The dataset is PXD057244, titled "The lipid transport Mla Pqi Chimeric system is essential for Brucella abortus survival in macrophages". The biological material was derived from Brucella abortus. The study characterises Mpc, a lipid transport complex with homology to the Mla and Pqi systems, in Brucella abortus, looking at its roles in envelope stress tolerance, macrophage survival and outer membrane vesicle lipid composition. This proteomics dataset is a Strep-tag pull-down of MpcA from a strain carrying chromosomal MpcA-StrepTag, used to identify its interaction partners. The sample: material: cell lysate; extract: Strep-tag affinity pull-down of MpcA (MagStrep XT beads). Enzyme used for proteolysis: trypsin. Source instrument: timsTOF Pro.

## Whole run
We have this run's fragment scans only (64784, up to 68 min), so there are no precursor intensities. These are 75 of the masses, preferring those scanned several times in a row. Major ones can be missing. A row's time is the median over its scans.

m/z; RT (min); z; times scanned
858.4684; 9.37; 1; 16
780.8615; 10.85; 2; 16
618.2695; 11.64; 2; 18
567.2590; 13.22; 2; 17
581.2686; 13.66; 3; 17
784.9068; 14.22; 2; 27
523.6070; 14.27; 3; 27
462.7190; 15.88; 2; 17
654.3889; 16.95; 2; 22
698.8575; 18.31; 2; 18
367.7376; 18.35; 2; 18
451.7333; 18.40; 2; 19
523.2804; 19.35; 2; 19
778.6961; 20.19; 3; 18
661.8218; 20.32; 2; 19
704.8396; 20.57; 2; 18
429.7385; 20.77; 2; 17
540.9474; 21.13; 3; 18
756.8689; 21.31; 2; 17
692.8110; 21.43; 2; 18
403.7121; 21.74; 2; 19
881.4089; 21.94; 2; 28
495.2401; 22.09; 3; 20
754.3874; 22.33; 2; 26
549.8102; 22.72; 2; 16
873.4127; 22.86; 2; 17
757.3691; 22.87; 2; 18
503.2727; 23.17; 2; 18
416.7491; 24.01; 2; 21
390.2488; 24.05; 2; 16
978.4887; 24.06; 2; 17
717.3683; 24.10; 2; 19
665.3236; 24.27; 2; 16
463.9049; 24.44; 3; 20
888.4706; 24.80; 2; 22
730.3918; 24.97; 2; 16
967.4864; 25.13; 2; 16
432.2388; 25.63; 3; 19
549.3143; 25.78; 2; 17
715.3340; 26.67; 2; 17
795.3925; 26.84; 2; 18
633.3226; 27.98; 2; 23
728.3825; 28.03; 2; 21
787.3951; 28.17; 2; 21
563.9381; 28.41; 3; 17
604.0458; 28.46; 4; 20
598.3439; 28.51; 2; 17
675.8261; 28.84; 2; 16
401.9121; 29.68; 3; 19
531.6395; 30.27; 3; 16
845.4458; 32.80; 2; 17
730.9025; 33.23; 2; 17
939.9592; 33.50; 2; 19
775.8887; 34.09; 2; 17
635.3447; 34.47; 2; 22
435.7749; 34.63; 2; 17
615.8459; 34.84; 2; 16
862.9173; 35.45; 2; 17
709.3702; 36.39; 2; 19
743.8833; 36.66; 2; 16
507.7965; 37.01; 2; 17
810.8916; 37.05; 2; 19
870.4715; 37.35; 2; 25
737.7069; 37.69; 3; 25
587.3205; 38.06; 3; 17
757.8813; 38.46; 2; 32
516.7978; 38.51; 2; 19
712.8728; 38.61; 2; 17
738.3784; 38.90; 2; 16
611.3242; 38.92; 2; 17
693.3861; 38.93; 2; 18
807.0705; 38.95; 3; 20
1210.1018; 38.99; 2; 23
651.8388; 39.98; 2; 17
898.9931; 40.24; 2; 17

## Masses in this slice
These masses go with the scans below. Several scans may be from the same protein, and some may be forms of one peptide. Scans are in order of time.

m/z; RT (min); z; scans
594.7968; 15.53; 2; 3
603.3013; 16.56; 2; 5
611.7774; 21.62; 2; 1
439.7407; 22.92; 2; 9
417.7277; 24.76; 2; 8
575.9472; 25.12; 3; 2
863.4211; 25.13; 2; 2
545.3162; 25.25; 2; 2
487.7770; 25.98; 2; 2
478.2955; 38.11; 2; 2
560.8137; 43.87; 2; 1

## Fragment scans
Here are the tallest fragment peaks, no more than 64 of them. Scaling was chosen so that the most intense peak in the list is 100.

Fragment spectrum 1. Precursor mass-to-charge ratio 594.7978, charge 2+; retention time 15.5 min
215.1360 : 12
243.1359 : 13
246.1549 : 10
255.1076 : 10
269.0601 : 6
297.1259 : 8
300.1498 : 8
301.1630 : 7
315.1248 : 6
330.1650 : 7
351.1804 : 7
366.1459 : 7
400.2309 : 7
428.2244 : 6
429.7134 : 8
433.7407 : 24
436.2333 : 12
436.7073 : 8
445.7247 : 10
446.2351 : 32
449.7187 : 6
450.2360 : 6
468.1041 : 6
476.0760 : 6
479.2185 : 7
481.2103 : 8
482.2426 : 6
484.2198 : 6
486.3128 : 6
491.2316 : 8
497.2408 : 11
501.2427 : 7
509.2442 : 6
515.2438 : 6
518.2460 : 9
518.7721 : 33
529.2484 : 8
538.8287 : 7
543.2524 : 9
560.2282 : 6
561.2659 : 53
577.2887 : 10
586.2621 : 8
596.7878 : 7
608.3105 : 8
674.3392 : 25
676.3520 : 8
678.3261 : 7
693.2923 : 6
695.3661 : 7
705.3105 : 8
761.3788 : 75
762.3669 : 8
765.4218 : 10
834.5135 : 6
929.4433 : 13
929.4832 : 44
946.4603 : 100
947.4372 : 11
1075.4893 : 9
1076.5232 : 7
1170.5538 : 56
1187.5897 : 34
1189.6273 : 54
Candidate sequences:
1. IEGQSIDEAAR, probability 99%
Protein: RNA polymerase sigma-70 factor, ECF subfamily (BruAb2_0021, Q57A61)
Peak annotations:
- a2, 215.14
- b2, 243.14
- y2, 246.15
- b3, 300.15
- y4-H2O, 428.22
- y8-NH3^2+, 436.71
- y4, 446.24
- b5-H2O, 497.24
- b5, 515.24
- y10-H2O^2+, 529.25
- y5-H2O, 543.25
- y5, 561.27
- y6, 674.34
- y7, 761.38
- y9-NH3, 929.44
- y9, 946.46
- y10, 1075.49

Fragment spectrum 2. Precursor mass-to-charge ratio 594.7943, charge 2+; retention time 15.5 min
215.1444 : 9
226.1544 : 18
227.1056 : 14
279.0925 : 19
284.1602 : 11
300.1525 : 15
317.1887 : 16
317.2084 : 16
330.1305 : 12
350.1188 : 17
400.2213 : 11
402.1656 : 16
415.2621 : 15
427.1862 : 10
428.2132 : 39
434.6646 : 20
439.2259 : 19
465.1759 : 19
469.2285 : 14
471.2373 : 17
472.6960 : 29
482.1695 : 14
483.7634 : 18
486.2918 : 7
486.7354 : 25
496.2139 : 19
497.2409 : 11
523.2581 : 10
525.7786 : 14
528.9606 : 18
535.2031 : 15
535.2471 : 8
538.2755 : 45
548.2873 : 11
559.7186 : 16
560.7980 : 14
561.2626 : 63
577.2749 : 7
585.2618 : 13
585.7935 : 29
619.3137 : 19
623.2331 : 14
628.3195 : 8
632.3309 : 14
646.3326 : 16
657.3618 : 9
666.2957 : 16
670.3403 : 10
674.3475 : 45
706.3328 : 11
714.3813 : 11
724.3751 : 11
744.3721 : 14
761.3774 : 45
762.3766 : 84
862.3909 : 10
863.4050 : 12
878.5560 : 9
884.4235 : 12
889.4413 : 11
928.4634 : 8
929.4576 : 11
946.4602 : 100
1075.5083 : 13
Same precursor as scan 1 and at about the same time. Shared peaks include that scan's b3, y5, y6, y7, y9 and y10.
Candidate sequences:
1. IEGQSIDEAAR, probability 99%
Protein: RNA polymerase sigma-70 factor, ECF subfamily (BruAb2_0021, Q57A61)
Peak annotations:
- b3, 300.15
- y3, 317.19
- a4, 400.22
- b4, 428.21
- b5-H2O, 497.24
- y5, 561.26
- precursor-H2O^2+, 585.79
- b6, 628.32
- y6, 674.35
- y7, 761.38
- y8, 889.44
- y9-H2O, 928.46
- y9, 946.46
- y10, 1075.51

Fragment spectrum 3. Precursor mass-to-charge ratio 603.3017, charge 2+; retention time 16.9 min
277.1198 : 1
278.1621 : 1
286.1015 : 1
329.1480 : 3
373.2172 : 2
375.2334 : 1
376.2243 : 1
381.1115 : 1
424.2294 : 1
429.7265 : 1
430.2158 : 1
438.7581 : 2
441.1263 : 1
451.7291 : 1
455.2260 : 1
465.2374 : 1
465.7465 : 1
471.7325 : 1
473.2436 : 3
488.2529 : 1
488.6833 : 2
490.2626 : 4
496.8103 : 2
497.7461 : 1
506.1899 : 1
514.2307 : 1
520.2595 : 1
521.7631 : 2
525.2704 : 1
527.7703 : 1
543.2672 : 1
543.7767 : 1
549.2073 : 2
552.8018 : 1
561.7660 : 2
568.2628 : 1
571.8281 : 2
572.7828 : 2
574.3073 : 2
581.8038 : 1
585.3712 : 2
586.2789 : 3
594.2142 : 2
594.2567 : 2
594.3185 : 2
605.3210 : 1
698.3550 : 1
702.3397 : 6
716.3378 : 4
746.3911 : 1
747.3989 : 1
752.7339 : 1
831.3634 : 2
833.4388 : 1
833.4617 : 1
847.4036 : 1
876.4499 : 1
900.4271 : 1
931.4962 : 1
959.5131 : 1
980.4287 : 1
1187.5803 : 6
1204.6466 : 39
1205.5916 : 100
Candidate sequences:
1. FEARPDDSLR, probability 90%
Protein: Type-5 uracil-DNA glycosylase (BruAb1_0665, Q57E94)
Peak annotations:
- b2, 277.12
- y3, 375.23
- y7^2+, 429.73
- y8^2+, 465.24
- y4-NH3, 473.24
- y4, 490.26
- y6, 702.34
- b6, 716.34
- b7, 831.36
- precursor, 1205.59

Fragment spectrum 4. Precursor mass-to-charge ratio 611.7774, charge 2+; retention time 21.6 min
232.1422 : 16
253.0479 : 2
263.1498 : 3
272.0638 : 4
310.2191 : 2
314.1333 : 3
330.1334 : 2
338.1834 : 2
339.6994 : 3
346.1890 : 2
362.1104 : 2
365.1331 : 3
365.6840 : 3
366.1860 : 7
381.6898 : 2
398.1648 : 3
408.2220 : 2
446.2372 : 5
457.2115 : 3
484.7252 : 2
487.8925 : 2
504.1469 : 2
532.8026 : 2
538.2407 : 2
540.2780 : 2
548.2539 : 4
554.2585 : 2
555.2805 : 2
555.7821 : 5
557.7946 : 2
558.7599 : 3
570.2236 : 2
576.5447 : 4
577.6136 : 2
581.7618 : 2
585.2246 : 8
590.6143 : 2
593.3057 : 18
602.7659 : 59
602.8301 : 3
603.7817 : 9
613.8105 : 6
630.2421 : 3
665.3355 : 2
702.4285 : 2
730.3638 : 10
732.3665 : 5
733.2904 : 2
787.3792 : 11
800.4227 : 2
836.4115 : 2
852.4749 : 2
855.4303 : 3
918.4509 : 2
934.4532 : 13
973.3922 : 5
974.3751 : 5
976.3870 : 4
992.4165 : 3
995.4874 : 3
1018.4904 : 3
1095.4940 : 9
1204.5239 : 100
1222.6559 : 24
Candidate sequences:
1. QC[Carbamidomethyl]FGHFVDGR, probability 99%
Protein: TIGR00282 family metallophosphoesterase (BruAb1_1707, Q57BF8)
Peak annotations:
- y2, 232.14
- y6^2+, 365.68
- y4, 446.24
- y5, 593.31
- precursor-H2O^2+, 602.77
- b5, 630.24
- y6, 730.36
- y7, 787.38
- y8, 934.45
- b8-H2O, 973.39
- b8-NH3, 974.38

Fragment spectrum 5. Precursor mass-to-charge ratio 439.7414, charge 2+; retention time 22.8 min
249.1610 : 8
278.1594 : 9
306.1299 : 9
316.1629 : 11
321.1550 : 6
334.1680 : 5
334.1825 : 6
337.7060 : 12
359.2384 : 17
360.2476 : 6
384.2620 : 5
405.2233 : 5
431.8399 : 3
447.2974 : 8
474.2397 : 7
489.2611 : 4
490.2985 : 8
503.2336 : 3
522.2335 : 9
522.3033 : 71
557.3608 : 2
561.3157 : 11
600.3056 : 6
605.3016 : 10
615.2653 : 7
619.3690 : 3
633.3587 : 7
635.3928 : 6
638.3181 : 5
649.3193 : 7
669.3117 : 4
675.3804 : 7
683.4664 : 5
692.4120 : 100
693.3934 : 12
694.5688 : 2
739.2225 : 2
Candidate sequences:
1. GEGLYIAR, probability 99%
Protein: TIGR00282 family metallophosphoesterase (BruAb1_1707, Q57BF8)
Peak annotations:
- y3, 359.24
- y4, 522.30
- y5, 635.39
- y6-NH3, 675.38
- y6, 692.41

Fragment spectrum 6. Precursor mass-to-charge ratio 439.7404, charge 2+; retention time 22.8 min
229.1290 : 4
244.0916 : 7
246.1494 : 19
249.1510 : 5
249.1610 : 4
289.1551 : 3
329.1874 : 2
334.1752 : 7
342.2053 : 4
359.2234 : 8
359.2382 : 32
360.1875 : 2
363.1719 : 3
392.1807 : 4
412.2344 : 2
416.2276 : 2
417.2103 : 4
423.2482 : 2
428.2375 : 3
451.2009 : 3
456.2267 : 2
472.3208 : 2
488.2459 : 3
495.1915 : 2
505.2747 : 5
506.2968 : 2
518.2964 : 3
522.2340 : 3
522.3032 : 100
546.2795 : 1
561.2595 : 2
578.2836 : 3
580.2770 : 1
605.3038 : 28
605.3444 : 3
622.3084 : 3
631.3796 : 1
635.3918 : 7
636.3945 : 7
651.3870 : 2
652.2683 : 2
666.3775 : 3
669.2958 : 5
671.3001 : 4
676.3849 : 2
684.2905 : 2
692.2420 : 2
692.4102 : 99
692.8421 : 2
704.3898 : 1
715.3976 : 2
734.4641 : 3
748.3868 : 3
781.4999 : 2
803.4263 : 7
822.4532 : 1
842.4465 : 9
Same precursor as scan 5 and at about the same time. The peaks in common include scan 5's y3, y4, y5 and y6.
Candidate sequences:
1. GEGLYIAR, probability 99%
Protein: TIGR00282 family metallophosphoesterase (BruAb1_1707, Q57BF8)
Peak annotations:
- y2-NH3, 229.13
- b3, 244.09
- int(GLY), 334.18
- y3, 359.24
- y4-NH3, 505.27
- y4, 522.30
- y5, 635.39
- y6, 692.41
- y7-H2O, 803.43

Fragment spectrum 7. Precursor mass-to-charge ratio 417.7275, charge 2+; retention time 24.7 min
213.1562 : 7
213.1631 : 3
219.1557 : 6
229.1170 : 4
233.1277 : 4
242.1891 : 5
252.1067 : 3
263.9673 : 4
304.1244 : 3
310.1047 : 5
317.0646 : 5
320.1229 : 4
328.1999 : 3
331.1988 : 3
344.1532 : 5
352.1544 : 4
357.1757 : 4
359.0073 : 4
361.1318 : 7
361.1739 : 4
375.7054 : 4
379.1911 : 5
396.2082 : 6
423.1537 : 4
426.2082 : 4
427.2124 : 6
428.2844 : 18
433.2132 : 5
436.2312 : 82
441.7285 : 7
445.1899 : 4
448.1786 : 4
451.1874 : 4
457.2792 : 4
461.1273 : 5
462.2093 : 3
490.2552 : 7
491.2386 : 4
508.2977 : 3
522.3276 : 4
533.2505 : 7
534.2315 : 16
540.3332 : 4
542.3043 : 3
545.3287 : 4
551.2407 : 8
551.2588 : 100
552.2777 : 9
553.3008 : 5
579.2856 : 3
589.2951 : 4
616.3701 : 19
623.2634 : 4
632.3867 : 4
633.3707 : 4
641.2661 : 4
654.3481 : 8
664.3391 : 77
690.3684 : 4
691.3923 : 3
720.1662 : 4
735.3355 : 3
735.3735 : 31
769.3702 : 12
Candidate sequences: unknown

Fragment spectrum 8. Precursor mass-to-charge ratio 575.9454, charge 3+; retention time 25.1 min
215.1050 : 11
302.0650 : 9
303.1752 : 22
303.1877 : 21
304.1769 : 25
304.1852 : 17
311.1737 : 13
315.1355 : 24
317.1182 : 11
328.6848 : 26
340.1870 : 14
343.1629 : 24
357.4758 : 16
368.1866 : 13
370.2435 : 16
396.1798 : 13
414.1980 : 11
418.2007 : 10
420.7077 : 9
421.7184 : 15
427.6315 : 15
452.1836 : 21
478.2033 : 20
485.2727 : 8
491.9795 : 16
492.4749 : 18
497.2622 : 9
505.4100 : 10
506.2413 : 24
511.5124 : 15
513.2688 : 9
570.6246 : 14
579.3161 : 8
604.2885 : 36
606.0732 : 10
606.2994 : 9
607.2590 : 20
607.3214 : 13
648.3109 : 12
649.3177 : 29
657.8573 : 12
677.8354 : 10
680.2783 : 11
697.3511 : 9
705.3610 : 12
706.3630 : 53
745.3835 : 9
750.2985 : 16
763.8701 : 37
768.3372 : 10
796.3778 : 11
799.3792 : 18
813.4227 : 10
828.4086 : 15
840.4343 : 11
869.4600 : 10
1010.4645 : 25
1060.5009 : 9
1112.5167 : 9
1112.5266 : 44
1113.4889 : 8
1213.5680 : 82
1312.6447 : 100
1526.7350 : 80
Candidate sequences:
1. AGADVVTTGNHVWDQR, probability 99%
Protein: TIGR00282 family metallophosphoesterase (BruAb1_1707, Q57BF8)
Peak annotations:
- y2, 303.18
- b4, 315.14
- int(GADV), 343.16
- b5, 414.20
- y3, 418.20
- y6^2+, 420.71
- a6, 485.27
- y8^2+, 506.24
- b6, 513.27
- y4, 604.29
- y11-NH3^2+, 648.31
- b8-H2O, 697.35
- y12^2+, 706.36
- y13^2+, 763.87
- y14^2+, 799.38
- y9, 1112.53
- y10, 1213.57
- y11, 1312.64
- y13, 1526.74

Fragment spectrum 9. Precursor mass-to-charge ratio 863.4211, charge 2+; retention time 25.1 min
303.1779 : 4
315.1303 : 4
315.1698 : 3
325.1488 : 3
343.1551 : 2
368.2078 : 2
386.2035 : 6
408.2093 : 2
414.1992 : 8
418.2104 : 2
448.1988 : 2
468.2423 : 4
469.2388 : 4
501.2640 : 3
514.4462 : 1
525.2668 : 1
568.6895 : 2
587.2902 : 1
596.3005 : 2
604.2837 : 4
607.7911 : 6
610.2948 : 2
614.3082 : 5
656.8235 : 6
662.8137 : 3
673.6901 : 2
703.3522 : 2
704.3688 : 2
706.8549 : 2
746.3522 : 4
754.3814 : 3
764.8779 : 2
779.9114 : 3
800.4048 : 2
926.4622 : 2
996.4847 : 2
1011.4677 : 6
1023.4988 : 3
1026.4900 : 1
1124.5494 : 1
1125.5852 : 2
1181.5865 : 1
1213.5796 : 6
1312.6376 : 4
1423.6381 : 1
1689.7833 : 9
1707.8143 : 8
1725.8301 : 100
Same neutral mass as scan 8, in a different charge state and at about the same time. The peaks in common include that scan's b4, b5, y2, y3, y4, y10 and y11.
Candidate sequences:
1. AGADVVTTGNHVWDQR, probability 99%
Protein: TIGR00282 family metallophosphoesterase (BruAb1_1707, Q57BF8)
Peak annotations:
- y2, 303.18
- b4, 315.13
- a5, 386.20
- b5, 414.20
- y3, 418.21
- b7-H2O, 596.30
- y4, 604.28
- b7, 614.31
- y11^2+, 656.82
- y5, 703.35
- b9-H2O, 754.38
- y8, 1011.47
- y10, 1213.58
- y11, 1312.64
- precursor, 1725.83

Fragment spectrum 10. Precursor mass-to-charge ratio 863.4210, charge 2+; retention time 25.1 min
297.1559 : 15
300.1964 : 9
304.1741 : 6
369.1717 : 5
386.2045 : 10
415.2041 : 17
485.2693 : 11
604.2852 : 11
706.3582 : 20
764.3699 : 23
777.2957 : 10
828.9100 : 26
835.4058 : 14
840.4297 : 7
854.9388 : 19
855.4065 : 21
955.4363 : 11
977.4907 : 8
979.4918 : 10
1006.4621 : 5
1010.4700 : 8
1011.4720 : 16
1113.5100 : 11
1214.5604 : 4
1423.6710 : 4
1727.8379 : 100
Candidate sequences:
1. AGADVVTTGNHVWDQR, probability 90%
Protein: TIGR00282 family metallophosphoesterase (BruAb1_1707, Q57BF8)
Peak annotations:
- y4, 604.29
- y12^2+, 706.36
- b11-NH3, 1006.46
- y8, 1011.47
- b14, 1423.67

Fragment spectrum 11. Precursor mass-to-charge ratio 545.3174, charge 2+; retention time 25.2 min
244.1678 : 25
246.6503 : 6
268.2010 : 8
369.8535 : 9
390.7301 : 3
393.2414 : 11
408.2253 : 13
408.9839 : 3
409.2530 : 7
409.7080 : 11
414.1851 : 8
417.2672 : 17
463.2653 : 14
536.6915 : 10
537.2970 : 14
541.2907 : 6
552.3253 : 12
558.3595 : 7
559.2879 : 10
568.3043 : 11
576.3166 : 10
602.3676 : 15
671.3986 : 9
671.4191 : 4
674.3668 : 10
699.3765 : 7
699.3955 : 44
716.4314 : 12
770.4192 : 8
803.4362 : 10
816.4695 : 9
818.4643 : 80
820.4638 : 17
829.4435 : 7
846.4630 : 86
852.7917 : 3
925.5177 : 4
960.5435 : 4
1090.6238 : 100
Candidate sequences:
1. FLRPANFPK, probability 98%
Protein: TIGR00282 family metallophosphoesterase (BruAb1_1707, Q57BF8)
Peak annotations:
- y2, 244.17
- b3, 417.27
- y8-NH3^2+, 463.27
- y5-NH3, 559.29
- y5, 576.32
- a6, 671.40
- b6, 699.40
- b7-NH3, 829.44
- b7, 846.46
- b8-H2O, 925.52

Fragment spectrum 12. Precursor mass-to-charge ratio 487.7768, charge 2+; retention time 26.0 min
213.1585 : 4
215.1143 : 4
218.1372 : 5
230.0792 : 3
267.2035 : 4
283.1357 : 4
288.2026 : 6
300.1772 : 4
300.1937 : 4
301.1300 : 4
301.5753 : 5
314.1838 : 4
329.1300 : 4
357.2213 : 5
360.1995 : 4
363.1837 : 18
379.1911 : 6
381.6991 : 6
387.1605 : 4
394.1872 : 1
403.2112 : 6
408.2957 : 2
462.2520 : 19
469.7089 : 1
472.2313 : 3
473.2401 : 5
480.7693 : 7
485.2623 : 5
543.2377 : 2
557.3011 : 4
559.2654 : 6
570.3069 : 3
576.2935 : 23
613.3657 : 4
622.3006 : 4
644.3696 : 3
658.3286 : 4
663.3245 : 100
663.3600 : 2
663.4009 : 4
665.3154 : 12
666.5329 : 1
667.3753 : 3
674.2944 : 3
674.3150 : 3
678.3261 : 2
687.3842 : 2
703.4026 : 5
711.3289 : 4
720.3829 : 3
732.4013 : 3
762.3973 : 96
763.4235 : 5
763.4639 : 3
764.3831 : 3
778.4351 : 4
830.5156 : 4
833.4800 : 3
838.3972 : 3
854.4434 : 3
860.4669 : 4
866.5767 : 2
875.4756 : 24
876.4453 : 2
Candidate sequences:
1. VLVSNVMGR, probability 99%
Protein: TIGR00282 family metallophosphoesterase (BruAb1_1707, Q57BF8)
Peak annotations:
- b2, 213.16
- y2-NH3, 215.11
- int(LVS), 300.19
- y3, 363.18
- y7^2+, 381.70
- y4, 462.25
- y5-NH3, 559.27
- y5, 576.29
- y6, 663.32
- y7, 762.40
- y8, 875.48

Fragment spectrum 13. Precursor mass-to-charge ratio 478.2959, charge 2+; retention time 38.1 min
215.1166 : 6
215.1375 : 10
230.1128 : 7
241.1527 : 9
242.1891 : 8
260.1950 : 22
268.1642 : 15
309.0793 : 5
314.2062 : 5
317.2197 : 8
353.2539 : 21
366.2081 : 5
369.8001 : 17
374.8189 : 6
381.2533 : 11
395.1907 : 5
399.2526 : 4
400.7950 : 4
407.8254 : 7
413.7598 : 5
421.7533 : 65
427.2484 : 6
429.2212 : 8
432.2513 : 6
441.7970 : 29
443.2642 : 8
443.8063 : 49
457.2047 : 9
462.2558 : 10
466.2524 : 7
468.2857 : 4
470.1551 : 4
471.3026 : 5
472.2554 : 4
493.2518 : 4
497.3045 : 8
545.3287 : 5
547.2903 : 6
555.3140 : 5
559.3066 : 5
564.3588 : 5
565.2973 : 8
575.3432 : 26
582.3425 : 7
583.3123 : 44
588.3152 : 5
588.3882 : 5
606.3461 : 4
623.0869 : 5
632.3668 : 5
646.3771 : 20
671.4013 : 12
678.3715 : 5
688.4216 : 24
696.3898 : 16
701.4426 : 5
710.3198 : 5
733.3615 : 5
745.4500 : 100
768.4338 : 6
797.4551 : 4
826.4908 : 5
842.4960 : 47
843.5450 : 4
Candidate sequences:
1. LPGLISDLK, probability 98%
Protein: TIGR00282 family metallophosphoesterase (BruAb1_1707, Q57BF8)
Peak annotations:
- y2, 260.20
- b3, 268.16
- int(LIS), 314.21
- a4, 353.25
- b4, 381.25
- y8^2+, 421.75
- y4, 462.26
- y5, 575.34
- int(PGLISD), 583.31
- y6-NH3, 671.40
- b7-H2O, 678.37
- y6, 688.42
- b7, 696.39
- y7, 745.45
- y8, 842.50

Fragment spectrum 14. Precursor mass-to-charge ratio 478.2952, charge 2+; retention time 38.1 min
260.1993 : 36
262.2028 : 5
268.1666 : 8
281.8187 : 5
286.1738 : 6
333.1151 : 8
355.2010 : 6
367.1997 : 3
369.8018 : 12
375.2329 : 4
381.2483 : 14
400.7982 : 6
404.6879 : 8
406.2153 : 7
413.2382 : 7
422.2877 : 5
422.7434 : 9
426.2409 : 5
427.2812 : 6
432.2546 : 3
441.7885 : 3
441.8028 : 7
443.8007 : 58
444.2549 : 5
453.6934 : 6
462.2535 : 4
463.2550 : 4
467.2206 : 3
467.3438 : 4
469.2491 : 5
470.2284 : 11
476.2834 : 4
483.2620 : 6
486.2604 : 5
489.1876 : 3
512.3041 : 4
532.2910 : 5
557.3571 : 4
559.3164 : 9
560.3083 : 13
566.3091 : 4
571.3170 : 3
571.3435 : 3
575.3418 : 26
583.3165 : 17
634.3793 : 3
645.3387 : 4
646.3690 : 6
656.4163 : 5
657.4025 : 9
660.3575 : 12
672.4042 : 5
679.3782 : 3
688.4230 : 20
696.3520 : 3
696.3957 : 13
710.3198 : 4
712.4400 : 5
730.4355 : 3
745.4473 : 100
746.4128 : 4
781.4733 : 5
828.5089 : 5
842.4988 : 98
Same precursor as scan 13 and at about the same time. The peaks in common include scan 13's b4, b7, y2, y4, y5, y6, y7 and y8.
Candidate sequences:
1. LPGLISDLK, probability 99%
Protein: TIGR00282 family metallophosphoesterase (BruAb1_1707, Q57BF8)
Peak annotations:
- y2, 260.20
- b3, 268.17
- b4, 381.25
- y8-NH3^2+, 413.24
- y4, 462.25
- y5, 575.34
- y6, 688.42
- b7, 696.40
- y7, 745.45
- y8, 842.50

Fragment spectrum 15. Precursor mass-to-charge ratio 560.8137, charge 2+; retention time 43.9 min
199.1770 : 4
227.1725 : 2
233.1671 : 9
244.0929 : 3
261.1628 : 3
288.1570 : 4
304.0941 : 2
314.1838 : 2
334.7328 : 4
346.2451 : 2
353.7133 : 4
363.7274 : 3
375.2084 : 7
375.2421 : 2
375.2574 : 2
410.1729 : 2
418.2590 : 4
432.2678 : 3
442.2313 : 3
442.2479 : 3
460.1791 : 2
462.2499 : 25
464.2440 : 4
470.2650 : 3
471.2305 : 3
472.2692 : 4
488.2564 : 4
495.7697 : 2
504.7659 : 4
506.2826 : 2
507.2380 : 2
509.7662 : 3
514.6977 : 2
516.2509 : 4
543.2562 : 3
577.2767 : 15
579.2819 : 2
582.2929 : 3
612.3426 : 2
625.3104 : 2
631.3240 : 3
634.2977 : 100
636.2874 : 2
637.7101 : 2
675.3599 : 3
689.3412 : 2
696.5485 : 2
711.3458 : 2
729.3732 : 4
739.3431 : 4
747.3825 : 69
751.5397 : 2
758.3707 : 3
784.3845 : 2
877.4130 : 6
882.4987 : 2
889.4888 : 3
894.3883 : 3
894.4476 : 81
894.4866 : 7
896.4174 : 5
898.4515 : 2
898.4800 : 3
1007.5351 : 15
Candidate sequences:
1. LLFLGDMVGR, probability 99%
Protein: TIGR00282 family metallophosphoesterase (BruAb1_1707, Q57BF8)
Peak annotations:
- b2, 227.17
- int(GDM), 304.09
- y3-NH3, 314.18
- a3, 346.25
- y4, 462.25
- y5, 577.28
- y6, 634.30
- y7-H2O, 729.37
- y7, 747.38
- b8, 889.49
- y8, 894.45
- y9, 1007.54

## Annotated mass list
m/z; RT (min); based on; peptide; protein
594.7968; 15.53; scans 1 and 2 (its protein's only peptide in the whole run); IEGQSIDEAAR; RNA polymerase sigma-70 factor, ECF subfamily (Q57A61) (rests on one peptide)
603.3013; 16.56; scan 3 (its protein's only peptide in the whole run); FEARPDDSLR; Type-5 uracil-DNA glycosylase (Q57E94) (rests on one peptide)
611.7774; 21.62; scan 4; QC[Carbamidomethyl]FGHFVDGR; TIGR00282 family metallophosphoesterase (Q57BF8)
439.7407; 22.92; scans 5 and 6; GEGLYIAR; TIGR00282 family metallophosphoesterase (Q57BF8)
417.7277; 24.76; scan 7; unassigned; -
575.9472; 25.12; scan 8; AGADVVTTGNHVWDQR; TIGR00282 family metallophosphoesterase (Q57BF8)
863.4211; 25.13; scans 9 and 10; AGADVVTTGNHVWDQR; TIGR00282 family metallophosphoesterase (Q57BF8)
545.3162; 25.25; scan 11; FLRPANFPK; TIGR00282 family metallophosphoesterase (Q57BF8)
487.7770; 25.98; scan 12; VLVSNVMGR; TIGR00282 family metallophosphoesterase (Q57BF8)
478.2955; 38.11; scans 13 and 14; LPGLISDLK; TIGR00282 family metallophosphoesterase (Q57BF8)
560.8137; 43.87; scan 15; LLFLGDMVGR; TIGR00282 family metallophosphoesterase (Q57BF8)

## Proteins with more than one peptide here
- Scans 4, 5, 6, 8, 9, 10, 11, 12, 13, 14 and 15: 7 peptides of TIGR00282 family metallophosphoesterase (BruAb1_1707, Q57BF8). These scans cover residues 3-12, 22-30, 58-73, 85-93, 99-106, 111-119 and 162-171 of its 274 residues.